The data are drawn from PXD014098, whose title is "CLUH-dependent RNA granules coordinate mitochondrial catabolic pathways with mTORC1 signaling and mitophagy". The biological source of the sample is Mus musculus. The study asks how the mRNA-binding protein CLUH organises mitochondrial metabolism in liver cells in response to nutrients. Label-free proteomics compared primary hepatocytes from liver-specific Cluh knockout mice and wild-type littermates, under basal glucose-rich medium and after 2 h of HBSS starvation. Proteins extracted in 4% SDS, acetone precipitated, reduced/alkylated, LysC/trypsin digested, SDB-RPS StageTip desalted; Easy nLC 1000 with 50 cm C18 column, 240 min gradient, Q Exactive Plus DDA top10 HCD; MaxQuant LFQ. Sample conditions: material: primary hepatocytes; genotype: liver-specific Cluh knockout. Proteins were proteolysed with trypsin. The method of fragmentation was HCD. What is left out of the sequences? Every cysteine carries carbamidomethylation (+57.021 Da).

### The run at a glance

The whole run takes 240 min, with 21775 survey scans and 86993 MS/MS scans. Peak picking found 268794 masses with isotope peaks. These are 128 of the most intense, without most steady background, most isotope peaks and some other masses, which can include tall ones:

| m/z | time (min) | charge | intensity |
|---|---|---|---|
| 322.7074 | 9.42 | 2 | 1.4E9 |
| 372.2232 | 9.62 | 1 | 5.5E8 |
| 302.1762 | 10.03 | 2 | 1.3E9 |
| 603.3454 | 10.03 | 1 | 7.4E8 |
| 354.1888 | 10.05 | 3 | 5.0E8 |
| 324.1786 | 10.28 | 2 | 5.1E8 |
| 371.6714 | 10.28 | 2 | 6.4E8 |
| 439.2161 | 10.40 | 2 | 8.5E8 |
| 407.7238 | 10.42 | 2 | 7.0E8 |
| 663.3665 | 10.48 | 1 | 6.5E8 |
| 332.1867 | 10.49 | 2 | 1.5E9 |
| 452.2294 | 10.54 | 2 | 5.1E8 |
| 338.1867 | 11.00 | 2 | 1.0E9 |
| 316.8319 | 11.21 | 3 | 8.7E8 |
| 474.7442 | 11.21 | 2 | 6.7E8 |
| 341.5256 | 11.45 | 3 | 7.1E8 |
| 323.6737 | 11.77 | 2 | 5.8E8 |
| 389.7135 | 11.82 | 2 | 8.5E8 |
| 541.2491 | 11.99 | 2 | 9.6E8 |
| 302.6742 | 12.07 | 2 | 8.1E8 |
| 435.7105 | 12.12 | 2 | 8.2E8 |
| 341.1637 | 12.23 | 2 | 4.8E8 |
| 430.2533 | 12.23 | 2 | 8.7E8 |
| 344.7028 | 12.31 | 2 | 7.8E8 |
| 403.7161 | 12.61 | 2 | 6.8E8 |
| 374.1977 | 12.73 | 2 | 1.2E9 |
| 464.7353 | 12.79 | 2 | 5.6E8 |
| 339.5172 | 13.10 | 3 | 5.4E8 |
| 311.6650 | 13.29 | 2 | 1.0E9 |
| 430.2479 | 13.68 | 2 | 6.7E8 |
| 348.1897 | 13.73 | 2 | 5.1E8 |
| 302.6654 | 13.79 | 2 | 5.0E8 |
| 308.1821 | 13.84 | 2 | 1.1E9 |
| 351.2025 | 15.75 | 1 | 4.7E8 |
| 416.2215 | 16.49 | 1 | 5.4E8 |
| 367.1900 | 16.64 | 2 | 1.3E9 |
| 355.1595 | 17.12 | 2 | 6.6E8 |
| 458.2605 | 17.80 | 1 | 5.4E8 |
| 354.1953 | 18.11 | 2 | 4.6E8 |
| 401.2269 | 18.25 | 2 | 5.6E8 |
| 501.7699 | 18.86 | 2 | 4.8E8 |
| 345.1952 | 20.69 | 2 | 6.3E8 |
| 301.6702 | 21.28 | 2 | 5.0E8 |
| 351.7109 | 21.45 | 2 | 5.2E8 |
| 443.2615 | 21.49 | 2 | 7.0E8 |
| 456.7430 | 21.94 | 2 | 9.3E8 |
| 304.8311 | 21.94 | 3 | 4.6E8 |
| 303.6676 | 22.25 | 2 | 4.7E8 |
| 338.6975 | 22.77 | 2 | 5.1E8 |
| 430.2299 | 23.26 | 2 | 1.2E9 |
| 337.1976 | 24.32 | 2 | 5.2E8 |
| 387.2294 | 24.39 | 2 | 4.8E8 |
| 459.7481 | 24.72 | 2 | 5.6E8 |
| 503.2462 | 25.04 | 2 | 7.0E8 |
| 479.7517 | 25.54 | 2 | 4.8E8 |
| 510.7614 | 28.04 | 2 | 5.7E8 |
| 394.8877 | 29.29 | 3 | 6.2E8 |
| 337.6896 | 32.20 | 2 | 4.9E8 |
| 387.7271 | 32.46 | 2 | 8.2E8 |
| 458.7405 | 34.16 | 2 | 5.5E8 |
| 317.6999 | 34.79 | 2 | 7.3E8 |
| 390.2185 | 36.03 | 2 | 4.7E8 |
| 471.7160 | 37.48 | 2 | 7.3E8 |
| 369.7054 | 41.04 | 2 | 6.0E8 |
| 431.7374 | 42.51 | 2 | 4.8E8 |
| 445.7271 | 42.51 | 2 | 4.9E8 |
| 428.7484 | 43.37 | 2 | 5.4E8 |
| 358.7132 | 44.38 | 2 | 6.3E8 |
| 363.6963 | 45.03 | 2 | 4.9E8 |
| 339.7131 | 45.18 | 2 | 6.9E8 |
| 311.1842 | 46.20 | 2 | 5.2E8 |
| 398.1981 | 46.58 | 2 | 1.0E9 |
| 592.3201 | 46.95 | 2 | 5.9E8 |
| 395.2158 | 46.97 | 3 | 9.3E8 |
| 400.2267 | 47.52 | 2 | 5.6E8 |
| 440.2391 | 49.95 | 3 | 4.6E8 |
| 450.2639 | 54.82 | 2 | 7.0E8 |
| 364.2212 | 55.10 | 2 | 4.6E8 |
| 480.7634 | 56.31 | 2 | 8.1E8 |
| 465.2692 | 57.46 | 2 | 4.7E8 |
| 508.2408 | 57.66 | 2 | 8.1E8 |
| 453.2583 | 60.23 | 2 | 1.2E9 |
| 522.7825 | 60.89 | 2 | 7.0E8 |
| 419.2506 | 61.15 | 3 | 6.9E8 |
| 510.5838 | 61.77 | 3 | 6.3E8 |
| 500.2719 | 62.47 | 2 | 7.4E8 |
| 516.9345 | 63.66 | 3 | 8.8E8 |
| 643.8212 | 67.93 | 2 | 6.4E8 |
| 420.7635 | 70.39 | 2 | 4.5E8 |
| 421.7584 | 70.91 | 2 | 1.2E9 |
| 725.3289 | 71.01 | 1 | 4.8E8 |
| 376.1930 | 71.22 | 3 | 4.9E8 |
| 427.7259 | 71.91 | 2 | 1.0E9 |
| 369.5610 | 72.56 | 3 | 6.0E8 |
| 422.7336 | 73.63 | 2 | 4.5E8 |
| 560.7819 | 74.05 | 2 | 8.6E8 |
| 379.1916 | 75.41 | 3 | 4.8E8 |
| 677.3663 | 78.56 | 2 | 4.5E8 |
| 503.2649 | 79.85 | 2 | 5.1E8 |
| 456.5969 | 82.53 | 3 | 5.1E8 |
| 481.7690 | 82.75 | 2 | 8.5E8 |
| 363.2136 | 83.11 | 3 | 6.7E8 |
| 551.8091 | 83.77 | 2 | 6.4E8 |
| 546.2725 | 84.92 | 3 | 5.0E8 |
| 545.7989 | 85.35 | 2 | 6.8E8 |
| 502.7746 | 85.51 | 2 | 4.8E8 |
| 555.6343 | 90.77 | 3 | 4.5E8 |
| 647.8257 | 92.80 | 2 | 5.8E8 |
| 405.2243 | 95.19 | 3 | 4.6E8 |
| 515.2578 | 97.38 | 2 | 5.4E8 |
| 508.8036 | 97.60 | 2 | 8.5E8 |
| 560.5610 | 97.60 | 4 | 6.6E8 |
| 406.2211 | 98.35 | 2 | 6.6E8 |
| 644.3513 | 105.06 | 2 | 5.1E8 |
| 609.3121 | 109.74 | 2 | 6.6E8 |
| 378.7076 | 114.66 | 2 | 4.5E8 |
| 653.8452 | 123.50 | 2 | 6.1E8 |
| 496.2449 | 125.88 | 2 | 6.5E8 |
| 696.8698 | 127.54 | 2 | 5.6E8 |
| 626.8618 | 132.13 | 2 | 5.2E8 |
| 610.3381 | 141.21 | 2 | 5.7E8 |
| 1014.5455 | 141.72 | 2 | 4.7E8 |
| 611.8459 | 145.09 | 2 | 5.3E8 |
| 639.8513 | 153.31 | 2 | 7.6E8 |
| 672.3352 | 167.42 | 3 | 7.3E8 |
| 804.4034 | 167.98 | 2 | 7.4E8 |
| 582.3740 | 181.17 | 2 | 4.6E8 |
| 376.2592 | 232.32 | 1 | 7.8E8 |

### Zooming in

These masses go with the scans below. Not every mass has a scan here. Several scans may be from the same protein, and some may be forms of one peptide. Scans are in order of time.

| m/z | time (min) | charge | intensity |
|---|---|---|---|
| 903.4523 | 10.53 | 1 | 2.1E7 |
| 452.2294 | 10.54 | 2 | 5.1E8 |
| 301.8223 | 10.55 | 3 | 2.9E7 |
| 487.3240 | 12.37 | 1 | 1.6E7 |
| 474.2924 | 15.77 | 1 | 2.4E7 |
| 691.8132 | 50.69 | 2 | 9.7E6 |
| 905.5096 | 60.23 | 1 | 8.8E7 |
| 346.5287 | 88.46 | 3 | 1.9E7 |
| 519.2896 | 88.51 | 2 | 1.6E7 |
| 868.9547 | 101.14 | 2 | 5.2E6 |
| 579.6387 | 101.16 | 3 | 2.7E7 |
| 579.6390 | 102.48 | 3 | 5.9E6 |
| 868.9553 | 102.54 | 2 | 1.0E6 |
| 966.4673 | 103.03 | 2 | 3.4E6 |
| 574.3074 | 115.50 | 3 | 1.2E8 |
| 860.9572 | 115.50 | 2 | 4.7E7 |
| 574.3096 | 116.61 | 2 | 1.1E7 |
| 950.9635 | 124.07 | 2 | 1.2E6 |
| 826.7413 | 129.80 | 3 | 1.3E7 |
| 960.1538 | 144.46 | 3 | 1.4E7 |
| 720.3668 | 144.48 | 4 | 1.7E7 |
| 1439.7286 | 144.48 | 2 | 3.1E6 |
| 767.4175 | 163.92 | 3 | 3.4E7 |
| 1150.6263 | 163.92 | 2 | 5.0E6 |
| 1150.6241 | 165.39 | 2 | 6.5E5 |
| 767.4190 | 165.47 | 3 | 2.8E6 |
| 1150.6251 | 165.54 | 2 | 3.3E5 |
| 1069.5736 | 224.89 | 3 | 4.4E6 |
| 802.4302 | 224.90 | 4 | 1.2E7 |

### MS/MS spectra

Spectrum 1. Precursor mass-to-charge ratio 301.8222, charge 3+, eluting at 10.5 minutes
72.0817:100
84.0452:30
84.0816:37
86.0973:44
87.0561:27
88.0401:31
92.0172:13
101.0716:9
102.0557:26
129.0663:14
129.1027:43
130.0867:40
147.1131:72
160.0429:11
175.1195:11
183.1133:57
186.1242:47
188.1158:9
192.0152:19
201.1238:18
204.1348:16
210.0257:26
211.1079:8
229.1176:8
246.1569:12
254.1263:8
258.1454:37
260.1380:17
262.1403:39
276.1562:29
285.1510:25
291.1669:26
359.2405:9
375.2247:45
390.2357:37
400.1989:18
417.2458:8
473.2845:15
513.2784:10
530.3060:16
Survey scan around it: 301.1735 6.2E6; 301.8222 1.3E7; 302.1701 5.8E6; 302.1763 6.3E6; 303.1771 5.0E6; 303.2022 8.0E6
Likeliest peptide: NREELDK
Assignment confidence: 0.95
Lower-ranked matches: none close
Labelled peaks: 147.1131: y1 | 375.2247: y3 | 86.0973: Imm-L/I | 129.1027: y1-H2O | 130.0867: y1-NH3 | 262.1403: y2 | 84.0816: Imm-K-NH3 | 88.0401: Imm-D | 84.0452: Imm-E-H2O | 87.0561: a1 | 102.0557: Imm-E | 400.1989: b3 | 188.1158: y3++ | 254.1263: b2-NH3

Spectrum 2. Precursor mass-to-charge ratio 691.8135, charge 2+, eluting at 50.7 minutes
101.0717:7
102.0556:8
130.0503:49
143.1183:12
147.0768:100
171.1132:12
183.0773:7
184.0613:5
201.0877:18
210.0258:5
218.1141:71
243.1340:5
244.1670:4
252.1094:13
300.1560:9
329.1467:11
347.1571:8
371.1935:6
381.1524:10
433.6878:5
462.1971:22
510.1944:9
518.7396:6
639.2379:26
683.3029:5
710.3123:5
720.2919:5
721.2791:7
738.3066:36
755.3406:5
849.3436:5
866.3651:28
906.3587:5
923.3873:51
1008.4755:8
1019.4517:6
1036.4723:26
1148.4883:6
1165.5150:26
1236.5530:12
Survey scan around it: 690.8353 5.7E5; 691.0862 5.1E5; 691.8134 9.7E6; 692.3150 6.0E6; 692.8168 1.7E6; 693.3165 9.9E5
Likeliest peptide: NHEEEVQGLEAQ
Assignment confidence: 0.99
Lower-ranked matches: none close
Labelled peaks: 147.0768: y1 | 218.1141: y2 | 923.3873: b8 | 130.0503: y1-NH3 | 738.3066: b6 | 866.3651: b7 | 1165.5150: b10 | 639.2379: b5 | 1036.4723: b9 | 462.1971: b8++ | 201.0877: y2-NH3 | 252.1094: b2 | 171.1132: int GL | 143.1183: int GL-CO | 1236.5530: b11 | 329.1467: y3-H2O | 381.1524: b3 | 510.1944: b4 | 300.1560: int GLE | 347.1571: y3 | 1008.4755: a9 | 102.0556: Imm-E | 721.2791: b6-NH3 | 101.0717: Imm-Q | 1019.4517: b9-NH3 | 371.1935: int GLEA | 518.7396: b9++ | 1148.4883: b10-NH3 | 243.1340: int LE | 710.3123: a6 | 906.3587: b8-NH3 | 849.3436: b7-NH3 | 683.3029: precursor-NH3++ | 433.6878: b7++ | 720.2919: b6-H2O

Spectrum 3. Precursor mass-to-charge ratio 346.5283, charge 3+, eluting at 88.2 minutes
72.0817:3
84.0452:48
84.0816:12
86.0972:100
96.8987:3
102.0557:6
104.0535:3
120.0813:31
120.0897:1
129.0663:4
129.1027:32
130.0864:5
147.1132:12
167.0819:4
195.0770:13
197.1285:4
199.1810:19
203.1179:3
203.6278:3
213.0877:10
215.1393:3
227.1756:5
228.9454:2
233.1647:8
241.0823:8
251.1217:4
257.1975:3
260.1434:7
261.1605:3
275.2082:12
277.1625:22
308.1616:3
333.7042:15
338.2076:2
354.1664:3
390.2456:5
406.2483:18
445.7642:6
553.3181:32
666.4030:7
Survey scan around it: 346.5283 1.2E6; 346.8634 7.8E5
Likeliest peptide: EELLFMKK
Assignment confidence: 0.99
Lower-ranked matches: none close
Labelled peaks: 86.0972: Imm-L/I | 84.0452: Imm-E-H2O | 129.1027: y1-H2O | 553.3181: y4 | 120.0813: Imm-F | 277.1625: y4++ | 199.1810: int LL-CO | 406.2483: y3 | 333.7042: y5++ | 84.0816: Imm-K-NH3 | 147.1132: y1 | 275.2082: y2 | 233.1647: int LF-CO | 241.0823: b2-H2O | 260.1434: int MK | 666.4030: y5 | 102.0557: a1 | 445.7642: y7-H2O++ | 130.0864: y1-NH3 | 227.1756: int LL | 390.2456: y6++ | 261.1605: int LF | 257.1975: y2-H2O | 203.6278: y3++ | 354.1664: b3-H2O | 104.0535: Imm-M

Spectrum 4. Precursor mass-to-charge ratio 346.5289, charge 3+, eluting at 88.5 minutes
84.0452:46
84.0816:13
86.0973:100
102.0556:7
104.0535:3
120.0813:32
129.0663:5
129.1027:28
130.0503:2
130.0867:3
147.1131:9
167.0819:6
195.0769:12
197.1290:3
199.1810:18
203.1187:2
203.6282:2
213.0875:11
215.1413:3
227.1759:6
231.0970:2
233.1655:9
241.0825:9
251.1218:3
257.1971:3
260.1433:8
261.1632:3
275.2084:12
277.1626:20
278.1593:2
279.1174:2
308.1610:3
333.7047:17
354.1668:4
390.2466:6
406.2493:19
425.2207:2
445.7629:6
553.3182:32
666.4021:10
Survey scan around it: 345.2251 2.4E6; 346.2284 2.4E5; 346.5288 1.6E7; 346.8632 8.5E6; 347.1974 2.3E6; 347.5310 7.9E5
Same precursor as scan 3 and at about the same time. Recurring here: scan 3's y2, y3, y3++, y4, y4++, y5, y5++ and y6++.
Likeliest peptide: EELLFMKK
Assignment confidence: 0.99
Lower-ranked matches: none close
Labelled peaks: 86.0973: Imm-L/I | 84.0452: Imm-E-H2O | 120.0813: Imm-F | 553.3182: y4 | 129.1027: y1-H2O | 277.1626: y4++ | 406.2493: y3 | 199.1810: int LL-CO | 333.7047: y5++ | 84.0816: Imm-K-NH3 | 275.2084: y2 | 666.4021: y5 | 241.0825: b2-H2O | 147.1131: y1 | 260.1433: int MK | 102.0556: a1 | 445.7629: y7-H2O++ | 390.2466: y6++ | 227.1759: int LL | 354.1668: b3-H2O | 130.0867: y1-NH3 | 257.1971: y2-H2O | 251.1218: int FM-CO | 104.0535: Imm-M | 203.6282: y3++ | 231.0970: a2 | 279.1174: int FM

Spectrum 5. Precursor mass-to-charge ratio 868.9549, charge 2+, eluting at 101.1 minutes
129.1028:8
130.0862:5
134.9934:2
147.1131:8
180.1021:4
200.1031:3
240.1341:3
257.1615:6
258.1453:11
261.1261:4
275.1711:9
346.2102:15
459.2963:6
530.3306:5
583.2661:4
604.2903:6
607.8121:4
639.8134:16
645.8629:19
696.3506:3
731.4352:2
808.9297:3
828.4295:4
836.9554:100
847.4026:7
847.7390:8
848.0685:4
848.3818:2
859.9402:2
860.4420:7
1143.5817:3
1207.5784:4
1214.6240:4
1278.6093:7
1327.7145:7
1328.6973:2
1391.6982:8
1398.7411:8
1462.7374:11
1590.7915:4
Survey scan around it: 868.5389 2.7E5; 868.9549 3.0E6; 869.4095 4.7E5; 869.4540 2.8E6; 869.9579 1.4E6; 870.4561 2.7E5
Likeliest peptide: IM[+15.9949]ADIRAQYEALAQK
Assignment confidence: 0.99
Lower-ranked matches: none close
Labelled peaks: 836.9554: precursor-CH4SO++ | 645.8629: y11++ | 639.8134: b11++ | 346.2102: y3 | 1462.7374: b13 | 258.1453: y2-NH3 | 275.1711: y2 | 1398.7411: b13-CH4SO | 129.1028: y1-H2O | 147.1131: y1 | 1391.6982: b12 | 860.4420: precursor-NH3++ | 1278.6093: b11 | 257.1615: y2-H2O | 604.2903: b10++ | 459.2963: y4 | 530.3306: y5 | 130.0862: y1-NH3 | 1590.7915: b14 | 1207.5784: b10 | 261.1261: b2 | 1214.6240: b11-CH4SO | 200.1031: int AQ | 696.3506: b12++ | 1143.5817: b10-CH4SO | 859.9402: precursor-H2O++

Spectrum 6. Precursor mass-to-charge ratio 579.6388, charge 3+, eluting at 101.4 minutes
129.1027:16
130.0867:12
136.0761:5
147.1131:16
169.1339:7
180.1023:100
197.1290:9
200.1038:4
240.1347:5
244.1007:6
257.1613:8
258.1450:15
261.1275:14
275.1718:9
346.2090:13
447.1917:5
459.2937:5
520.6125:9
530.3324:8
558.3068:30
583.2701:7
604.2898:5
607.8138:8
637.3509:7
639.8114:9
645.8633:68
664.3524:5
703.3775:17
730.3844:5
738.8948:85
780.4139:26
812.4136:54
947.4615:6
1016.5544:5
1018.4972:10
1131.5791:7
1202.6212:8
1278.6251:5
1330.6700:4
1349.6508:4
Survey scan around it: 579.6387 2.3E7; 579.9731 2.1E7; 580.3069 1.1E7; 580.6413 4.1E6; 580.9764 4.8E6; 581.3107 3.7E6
Same neutral mass as scan 5, at another charge and at about the same time. Shared peaks include scan 5's b11, b11++, y1, y2, y3, y4, y5 and y11++.
Likeliest peptide: IM[+15.9949]ADIRAQYEALAQK
Assignment confidence: 0.99
Lower-ranked matches: none close
Labelled peaks: 738.8948: y13++ | 645.8633: y11++ | 812.4136: y14++ | 558.3068: precursor-CH4SO+++ | 780.4139: y14-CH4SO++ | 703.3775: y12++ | 129.1027: y1-H2O | 147.1131: y1 | 258.1450: y2-NH3 | 261.1275: b2 | 346.2090: y3 | 130.0867: y1-NH3 | 275.1718: y2 | 197.1290: b2-CH4SO | 639.8114: b11++ | 257.1613: y2-H2O | 530.3324: y5 | 637.3509: y11-NH3++ | 604.2898: b10++ | 459.2937: y4 | 136.0761: Imm-Y | 1278.6251: b11 | 730.3844: y13-NH3++ | 447.1917: b4 | 200.1038: int AQ

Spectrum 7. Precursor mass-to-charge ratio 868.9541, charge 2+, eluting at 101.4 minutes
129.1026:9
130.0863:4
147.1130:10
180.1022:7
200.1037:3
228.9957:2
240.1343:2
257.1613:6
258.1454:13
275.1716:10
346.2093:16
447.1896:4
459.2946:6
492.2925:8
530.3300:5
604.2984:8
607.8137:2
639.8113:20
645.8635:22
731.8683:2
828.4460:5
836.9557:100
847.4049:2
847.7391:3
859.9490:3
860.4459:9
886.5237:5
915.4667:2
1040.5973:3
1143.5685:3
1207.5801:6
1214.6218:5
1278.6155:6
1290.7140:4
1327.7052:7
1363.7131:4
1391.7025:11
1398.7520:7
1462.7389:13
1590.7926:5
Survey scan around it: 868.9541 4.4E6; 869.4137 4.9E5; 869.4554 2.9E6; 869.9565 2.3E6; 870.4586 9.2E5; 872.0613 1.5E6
Same neutral mass as scan 6, at another charge and at about the same time. Recurring here: scan 6's b11, b11++, y1, y2, y3, y4, y5 and y11++.
Likeliest peptide: IM[+15.9949]ADIRAQYEALAQK
Assignment confidence: 0.99
Lower-ranked matches: none close
Labelled peaks: 836.9557: precursor-CH4SO++ | 645.8635: y11++ | 639.8113: b11++ | 346.2093: y3 | 258.1454: y2-NH3 | 1462.7389: b13 | 1391.7025: b12 | 275.1716: y2 | 147.1130: y1 | 860.4459: precursor-NH3++ | 129.1026: y1-H2O | 604.2984: b10++ | 1327.7052: b12-CH4SO | 1278.6155: b11 | 257.1613: y2-H2O | 459.2946: y4 | 1207.5801: b10 | 1590.7926: b14 | 1214.6218: b11-CH4SO | 530.3300: y5 | 1290.7140: y11 | 1363.7131: a12 | 447.1896: b4 | 130.0863: y1-NH3 | 200.1037: int AQ | 859.9490: precursor-H2O++ | 915.4667: b8 | 731.8683: b13++

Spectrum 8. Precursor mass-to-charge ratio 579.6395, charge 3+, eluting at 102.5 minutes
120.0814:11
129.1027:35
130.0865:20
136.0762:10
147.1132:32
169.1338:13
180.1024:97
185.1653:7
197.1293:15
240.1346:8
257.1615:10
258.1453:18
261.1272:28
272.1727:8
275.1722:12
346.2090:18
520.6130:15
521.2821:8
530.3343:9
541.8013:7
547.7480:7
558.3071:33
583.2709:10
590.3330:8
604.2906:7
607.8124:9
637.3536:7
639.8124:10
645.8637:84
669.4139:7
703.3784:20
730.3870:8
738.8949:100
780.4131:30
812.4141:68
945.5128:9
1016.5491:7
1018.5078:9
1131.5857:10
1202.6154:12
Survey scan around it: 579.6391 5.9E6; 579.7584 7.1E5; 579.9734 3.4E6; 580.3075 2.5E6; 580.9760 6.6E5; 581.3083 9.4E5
The same neutral mass as scan 5, at another charge. Shared peaks include that scan's b2, b10++, b11++, y1, y2, y3, y5 and y11++.
Likeliest peptide: IM[+15.9949]ADIRAQYEALAQK
Assignment confidence: 0.99
Lower-ranked matches: none close
Labelled peaks: 738.8949: y13++ | 645.8637: y11++ | 812.4141: y14++ | 129.1027: y1-H2O | 558.3071: precursor-CH4SO+++ | 147.1132: y1 | 780.4131: y14-CH4SO++ | 261.1272: b2 | 130.0865: y1-NH3 | 703.3784: y12++ | 258.1453: y2-NH3 | 346.2090: y3 | 197.1293: b2-CH4SO | 275.1722: y2 | 136.0762: Imm-Y | 257.1615: y2-H2O | 639.8124: b11++ | 530.3343: y5 | 730.3870: y13-NH3++ | 637.3536: y11-NH3++ | 604.2906: b10++

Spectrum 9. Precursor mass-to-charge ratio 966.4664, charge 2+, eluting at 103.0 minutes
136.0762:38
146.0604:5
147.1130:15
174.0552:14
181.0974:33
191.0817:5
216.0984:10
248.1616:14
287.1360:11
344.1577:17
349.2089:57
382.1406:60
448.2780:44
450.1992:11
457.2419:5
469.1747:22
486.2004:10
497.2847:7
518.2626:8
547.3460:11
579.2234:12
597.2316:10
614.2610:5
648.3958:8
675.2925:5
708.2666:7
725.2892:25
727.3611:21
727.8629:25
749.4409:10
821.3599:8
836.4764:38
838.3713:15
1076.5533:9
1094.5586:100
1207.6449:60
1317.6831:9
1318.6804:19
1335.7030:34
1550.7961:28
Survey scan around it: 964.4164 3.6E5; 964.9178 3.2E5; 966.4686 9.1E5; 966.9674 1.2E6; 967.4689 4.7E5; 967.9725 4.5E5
Likeliest peptide: YW[+31.9898]SQQIEESTTVVTTK
Assignment confidence: 0.90
Lower-ranked matches: none close
Labelled peaks: 1094.5586: y10 | 1207.6449: y11 | 382.1406: b2 | 349.2089: y3 | 448.2780: y4 | 136.0762: Imm-Y | 836.4764: y8 | 1335.7030: y12 | 1550.7961: y14 | 725.2892: b5 | 469.1747: b3 | 1318.6804: y12-NH3 | 344.1577: int SQQ | 838.3713: b6 | 147.1130: y1 | 248.1616: y2 | 579.2234: b4-H2O | 547.3460: y5 | 216.0984: int SQ | 597.2316: b4 | 749.4409: y7 | 1076.5533: y10-H2O | 1317.6831: y12-H2O | 648.3958: y6 | 708.2666: b5-NH3 | 457.2419: int SQQI

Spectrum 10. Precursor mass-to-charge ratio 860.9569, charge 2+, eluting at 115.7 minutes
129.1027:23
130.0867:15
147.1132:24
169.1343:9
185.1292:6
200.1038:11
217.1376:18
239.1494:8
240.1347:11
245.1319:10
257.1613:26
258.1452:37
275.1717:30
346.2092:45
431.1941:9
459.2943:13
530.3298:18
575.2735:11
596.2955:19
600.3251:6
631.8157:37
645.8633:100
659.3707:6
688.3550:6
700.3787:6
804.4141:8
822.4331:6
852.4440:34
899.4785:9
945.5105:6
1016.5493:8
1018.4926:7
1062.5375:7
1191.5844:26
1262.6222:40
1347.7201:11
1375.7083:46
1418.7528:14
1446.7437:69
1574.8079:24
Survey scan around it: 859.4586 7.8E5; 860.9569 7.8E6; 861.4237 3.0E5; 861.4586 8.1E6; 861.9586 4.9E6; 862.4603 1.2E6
Against scan 7, the neutral mass is about 15.99 Da lighter. Recurring here: scan 7's y1, y2, y3, y4, y5 and y11++. Moved by the same mass, divided by the ion's charge: that scan's b4 to 431.1941, b8 to 899.4785, b10 to 1191.5844, b10++ to 596.2955, b11 to 1262.6222.
Likeliest peptide: IMADIRAQYEALAQK
Assignment confidence: 0.99
Lower-ranked matches: none close
Labelled peaks: 645.8633: y11++ | 1446.7437: b13 | 1375.7083: b12 | 346.2092: y3 | 1262.6222: b11 | 631.8157: b11++ | 258.1452: y2-NH3 | 852.4440: precursor-NH3++ | 275.1717: y2 | 1191.5844: b10 | 257.1613: y2-H2O | 1574.8079: b14 | 147.1132: y1 | 129.1027: y1-H2O | 596.2955: b10++ | 530.3298: y5 | 217.1376: a2 | 130.0867: y1-NH3 | 1418.7528: a13 | 459.2943: y4 | 200.1038: int AQ | 245.1319: b2 | 431.1941: b4 | 899.4785: b8 | 804.4141: y14++ | 1062.5375: b9 | 822.4331: y7 | 659.3707: y6 | 688.3550: b12++ | 700.3787: b6 | 185.1292: int AL

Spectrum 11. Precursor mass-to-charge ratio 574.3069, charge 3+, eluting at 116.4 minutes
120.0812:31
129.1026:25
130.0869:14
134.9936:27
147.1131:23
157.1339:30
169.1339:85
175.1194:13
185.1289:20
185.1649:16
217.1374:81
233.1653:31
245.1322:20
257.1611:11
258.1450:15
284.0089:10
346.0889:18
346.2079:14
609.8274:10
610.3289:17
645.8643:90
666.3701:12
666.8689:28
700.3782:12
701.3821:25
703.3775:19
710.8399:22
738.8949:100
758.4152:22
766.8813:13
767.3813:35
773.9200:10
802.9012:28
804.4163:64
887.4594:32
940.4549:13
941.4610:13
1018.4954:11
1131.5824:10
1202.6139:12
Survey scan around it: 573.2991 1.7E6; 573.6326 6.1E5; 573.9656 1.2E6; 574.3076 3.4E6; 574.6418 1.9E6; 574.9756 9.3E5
Same neutral mass as scan 10, at another charge. Recurring here: scan 10's b2, b6, y1, y3, y11++ and y14++.
Likeliest peptide: IMADIRAQYEALAQK
Assignment confidence: 0.99
Lower-ranked matches: none close
Labelled peaks: 738.8949: y13++ | 645.8643: y11++ | 217.1374: a2 | 804.4163: y14++ | 157.1339: int AL-CO | 129.1026: y1-H2O | 147.1131: y1 | 185.1289: int AL | 245.1322: b2 | 703.3775: y12++ | 258.1450: y2-NH3 | 346.2079: y3 | 130.0869: y1-NH3 | 700.3782: b6 | 257.1611: y2-H2O

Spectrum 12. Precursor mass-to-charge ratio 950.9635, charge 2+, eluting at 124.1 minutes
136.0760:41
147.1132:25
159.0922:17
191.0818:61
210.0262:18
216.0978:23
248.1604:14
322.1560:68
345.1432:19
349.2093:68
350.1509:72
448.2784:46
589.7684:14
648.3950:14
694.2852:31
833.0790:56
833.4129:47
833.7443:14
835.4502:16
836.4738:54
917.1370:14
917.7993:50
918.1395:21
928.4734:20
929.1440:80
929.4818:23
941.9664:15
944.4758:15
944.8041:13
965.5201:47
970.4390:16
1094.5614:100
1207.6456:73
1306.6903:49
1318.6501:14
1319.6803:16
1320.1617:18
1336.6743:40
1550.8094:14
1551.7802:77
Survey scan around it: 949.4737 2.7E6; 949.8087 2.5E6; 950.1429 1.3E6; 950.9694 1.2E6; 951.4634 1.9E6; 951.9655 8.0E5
Against scan 9, the neutral mass is about 31.01 Da lighter. The peaks in common include that scan's y1, y2, y3, y4, y6, y8, y10 and y11. Moved by the same mass: that scan's b5 to 694.2852.
Likeliest peptide: YWSQQ[+0.9840]IEESTTVVTTK
Assignment confidence: 0.90
Lower-ranked matches: YWSQ[+0.9840]QIEESTTVVTTK - 0.05
Labelled peaks for the leading candidate: 1094.5614: y10 | 1551.7802: y14 | 1207.6456: y11 | 350.1509: b2 | 322.1560: a2 | 349.2093: y3 | 836.4738: y8 | 965.5201: y9 | 448.2784: y4 | 136.0760: Imm-Y | 694.2852: b5 | 147.1132: y1 | 216.0978: int SQ | 345.1432: int SQQ[+0.9840] | 159.0922: Imm-W | 941.9664: precursor-H2O++ | 248.1604: y2 | 648.3950: y6

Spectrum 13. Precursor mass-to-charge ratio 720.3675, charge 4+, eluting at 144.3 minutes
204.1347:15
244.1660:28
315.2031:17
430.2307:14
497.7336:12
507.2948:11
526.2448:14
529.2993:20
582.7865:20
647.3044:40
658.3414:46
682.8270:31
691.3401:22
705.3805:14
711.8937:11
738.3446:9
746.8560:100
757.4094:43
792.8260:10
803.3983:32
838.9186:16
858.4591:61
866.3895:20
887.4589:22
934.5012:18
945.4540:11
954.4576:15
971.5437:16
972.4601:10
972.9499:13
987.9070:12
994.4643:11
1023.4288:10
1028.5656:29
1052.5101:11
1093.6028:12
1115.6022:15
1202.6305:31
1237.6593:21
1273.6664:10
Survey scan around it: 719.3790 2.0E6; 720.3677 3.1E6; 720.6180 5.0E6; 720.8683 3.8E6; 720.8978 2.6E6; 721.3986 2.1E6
Likeliest peptide: KNHEEEVQGLEAQIASSGLTVEVDAPK
Assignment confidence: 0.99
Lower-ranked matches: none close
Labelled peaks: 746.8560: b13++ | 858.4591: y8 | 658.3414: y6 | 757.4094: y7 | 647.3044: b11++ | 803.3983: b14++ | 1202.6305: y12 | 682.8270: b12++ | 1028.5656: y10 | 244.1660: y2 | 529.2993: y5 | 582.7865: b10++ | 315.2031: y3 | 838.9186: b15++ | 971.5437: y9 | 954.4576: b18++ | 1115.6022: y11 | 526.2448: b9++ | 430.2307: y4 | 497.7336: b8++ | 945.4540: b18-H2O++ | 994.4643: b8 | 1273.6664: y13 | 738.3446: b13-NH3++

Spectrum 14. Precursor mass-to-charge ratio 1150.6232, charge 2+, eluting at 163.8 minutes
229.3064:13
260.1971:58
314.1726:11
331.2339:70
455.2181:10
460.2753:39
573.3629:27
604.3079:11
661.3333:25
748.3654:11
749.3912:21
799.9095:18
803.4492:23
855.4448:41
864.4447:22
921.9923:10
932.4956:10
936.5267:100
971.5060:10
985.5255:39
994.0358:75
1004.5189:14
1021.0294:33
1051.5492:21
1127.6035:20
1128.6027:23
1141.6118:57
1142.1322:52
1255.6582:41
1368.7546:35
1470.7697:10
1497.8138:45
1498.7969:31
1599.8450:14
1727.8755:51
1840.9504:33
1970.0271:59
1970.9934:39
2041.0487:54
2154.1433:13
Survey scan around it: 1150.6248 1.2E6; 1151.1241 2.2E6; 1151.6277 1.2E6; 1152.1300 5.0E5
Likeliest peptide: VVDDTNITRLQLETEIEALK
Assignment confidence: 0.99
Lower-ranked matches: none close
Labelled peaks: 936.5267: y16++ | 994.0358: y17++ | 331.2339: y3 | 1970.0271: b17 | 260.1971: y2 | 1141.6118: precursor-H2O++ | 2041.0487: b18 | 1727.8755: b15 | 1497.8138: b13 | 1255.6582: b11 | 855.4448: b15-H2O++ | 460.2753: y4 | 985.5255: b17++ | 1368.7546: b12 | 1840.9504: b16 | 1021.0294: b18++ | 573.3629: y5 | 1128.6027: b10 isotope | 803.4492: y7 | 864.4447: b15++ | 749.3912: b13++ | 1051.5492: y18++ | 1127.6035: b10 | 799.9095: b14++ | 2154.1433: b19 | 314.1726: b3 | 932.4956: y8

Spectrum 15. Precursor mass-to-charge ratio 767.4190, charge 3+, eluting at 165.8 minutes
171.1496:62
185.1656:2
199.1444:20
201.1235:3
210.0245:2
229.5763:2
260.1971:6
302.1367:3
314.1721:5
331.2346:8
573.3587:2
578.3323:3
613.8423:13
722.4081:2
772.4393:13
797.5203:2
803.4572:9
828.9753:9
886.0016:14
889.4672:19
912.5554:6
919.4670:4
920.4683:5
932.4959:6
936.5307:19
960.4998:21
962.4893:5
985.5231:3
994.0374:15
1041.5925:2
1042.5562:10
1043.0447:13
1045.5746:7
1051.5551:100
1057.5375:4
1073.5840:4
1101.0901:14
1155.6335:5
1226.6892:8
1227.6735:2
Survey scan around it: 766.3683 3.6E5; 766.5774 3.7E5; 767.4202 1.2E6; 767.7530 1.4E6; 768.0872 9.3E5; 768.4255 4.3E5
Same neutral mass as scan 14, in a different charge state, but 2 min later. Recurring here: that scan's y2, y3, y5, y7, y8, y16++, y17++ and y18++.
Likeliest peptide: VVDDTNITRLQLETEIEALK
Assignment confidence: 0.99
Lower-ranked matches: none close
Labelled peaks: 1051.5551: y18++ | 171.1496: a2 | 199.1444: b2 | 936.5307: y16++ | 994.0374: y17++ | 886.0016: y15++ | 1101.0901: y19++ | 772.4393: y13++ | 1043.0447: y18-NH3++ | 1042.5562: y18-H2O++ | 828.9753: y14++ | 803.4572: y7 | 331.2346: y3 | 1045.5746: y9 | 260.1971: y2 | 932.4959: y8 | 1155.6335: y10-H2O | 314.1721: b3 | 573.3587: y5

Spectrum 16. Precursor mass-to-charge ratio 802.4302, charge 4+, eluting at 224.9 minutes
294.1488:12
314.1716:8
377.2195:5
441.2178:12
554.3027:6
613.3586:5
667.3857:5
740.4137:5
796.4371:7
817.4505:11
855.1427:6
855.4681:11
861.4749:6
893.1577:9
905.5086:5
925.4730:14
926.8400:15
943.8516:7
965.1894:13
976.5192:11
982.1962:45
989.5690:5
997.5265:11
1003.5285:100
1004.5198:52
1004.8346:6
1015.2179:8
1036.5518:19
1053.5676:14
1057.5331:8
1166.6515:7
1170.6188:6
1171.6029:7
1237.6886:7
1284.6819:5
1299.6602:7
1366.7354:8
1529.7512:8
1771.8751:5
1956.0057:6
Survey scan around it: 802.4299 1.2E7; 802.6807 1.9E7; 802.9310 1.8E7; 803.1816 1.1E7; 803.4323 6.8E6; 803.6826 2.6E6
Relative to scan 15, the neutral mass is about 906.46 Da heavier. Shared peaks include scan 15's b3. Shifted by that mass: that scan's y2 to 1166.6515 (y9 here), y3 to 1237.6886 (y10 here).
Likeliest peptide: VVDDTNITRLQLETEIEALKEELLFM[+15.9949]K
Assignment confidence: 0.99
Lower-ranked matches: none close
Labelled peaks: 1003.5285: y25+++ | 1036.5518: y26+++ | 926.8400: y23+++ | 925.4730: y7 | 1053.5676: y8 | 965.1894: y24+++ | 441.2178: y3 | 294.1488: y2 | 976.5192: y16++ | 817.4505: y20+++ | 893.1577: y22+++ | 1366.7354: y11 | 314.1716: b3 | 1166.6515: y9 | 1237.6886: y10 | 796.4371: y6 | 855.1427: y21+++ | 554.3027: y4 | 861.4749: y7-CH4SO | 740.4137: y12++ | 989.5690: y8-CH4SO | 667.3857: y5 | 377.2195: y3-CH4SO

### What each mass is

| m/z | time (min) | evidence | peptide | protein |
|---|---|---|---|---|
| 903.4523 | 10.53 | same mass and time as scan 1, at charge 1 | NREELDK | Krt18 (or a close relative) |
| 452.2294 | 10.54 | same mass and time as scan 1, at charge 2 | NREELDK | Krt18 (or a close relative) |
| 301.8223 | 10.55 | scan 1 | NREELDK | Krt18 (or a close relative) |
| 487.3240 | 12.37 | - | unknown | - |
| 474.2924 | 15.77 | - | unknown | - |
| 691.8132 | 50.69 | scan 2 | NHEEEVQGLEAQ | Krt18 (or a close relative) |
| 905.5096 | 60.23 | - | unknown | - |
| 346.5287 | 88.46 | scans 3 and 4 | EELLFMKK | Krt18 (or a close relative) |
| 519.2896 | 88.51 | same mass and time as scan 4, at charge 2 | EELLFMKK | Krt18 (or a close relative) |
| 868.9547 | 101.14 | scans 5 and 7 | IM[+15.9949]ADIRAQYEALAQK | Krt18 (or a close relative) |
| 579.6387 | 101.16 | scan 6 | IM[+15.9949]ADIRAQYEALAQK | Krt18 (or a close relative) |
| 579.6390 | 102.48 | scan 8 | IM[+15.9949]ADIRAQYEALAQK | Krt18 (or a close relative) |
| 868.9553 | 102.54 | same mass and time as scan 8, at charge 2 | IM[+15.9949]ADIRAQYEALAQK | Krt18 (or a close relative) |
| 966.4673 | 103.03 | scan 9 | YW[+31.9898]SQQIEESTTVVTTK | Krt18 (or a close relative) |
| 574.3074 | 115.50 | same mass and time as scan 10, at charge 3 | IMADIRAQYEALAQK | Krt18 (or a close relative) |
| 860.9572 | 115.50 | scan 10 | IMADIRAQYEALAQK | Krt18 (or a close relative) |
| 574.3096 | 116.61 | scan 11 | IMADIRAQYEALAQK | Krt18 (or a close relative) |
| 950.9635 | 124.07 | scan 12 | YWSQQ[+0.9840]IEESTTVVTTK (site uncertain) | Krt18 (or a close relative) |
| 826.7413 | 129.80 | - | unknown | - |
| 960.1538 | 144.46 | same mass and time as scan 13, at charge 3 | KNHEEEVQGLEAQIASSGLTVEVDAPK | Krt18 (or a close relative) |
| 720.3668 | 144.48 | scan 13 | KNHEEEVQGLEAQIASSGLTVEVDAPK | Krt18 (or a close relative) |
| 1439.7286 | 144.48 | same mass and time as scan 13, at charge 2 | KNHEEEVQGLEAQIASSGLTVEVDAPK | Krt18 (or a close relative) |
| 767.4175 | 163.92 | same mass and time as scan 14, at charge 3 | VVDDTNITRLQLETEIEALK | Krt18 (or a close relative) |
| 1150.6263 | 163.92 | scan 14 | VVDDTNITRLQLETEIEALK | Krt18 (or a close relative) |
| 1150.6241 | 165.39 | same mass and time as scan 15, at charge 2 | VVDDTNITRLQLETEIEALK | Krt18 (or a close relative) |
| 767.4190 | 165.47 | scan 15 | VVDDTNITRLQLETEIEALK | Krt18 (or a close relative) |
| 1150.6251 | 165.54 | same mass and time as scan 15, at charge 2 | VVDDTNITRLQLETEIEALK | Krt18 (or a close relative) |
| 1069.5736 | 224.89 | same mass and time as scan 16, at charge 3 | VVDDTNITRLQLETEIEALKEELLFM[+15.9949]K | Krt18 (or a close relative) |
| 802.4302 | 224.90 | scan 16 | VVDDTNITRLQLETEIEALKEELLFM[+15.9949]K | Krt18 (or a close relative) |

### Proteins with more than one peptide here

- Scans 1, 2, 3, 4, 5, 6, 7, 8, 9, 10, 11, 12, 13, 14, 15 and 16: 8 peptides of Keratin, type I cytoskeletal 18 (Krt18, P05784). These scans cover residues 181-234 and 241-278 of its 423 residues. 1 of the peptides could also come from a close relative.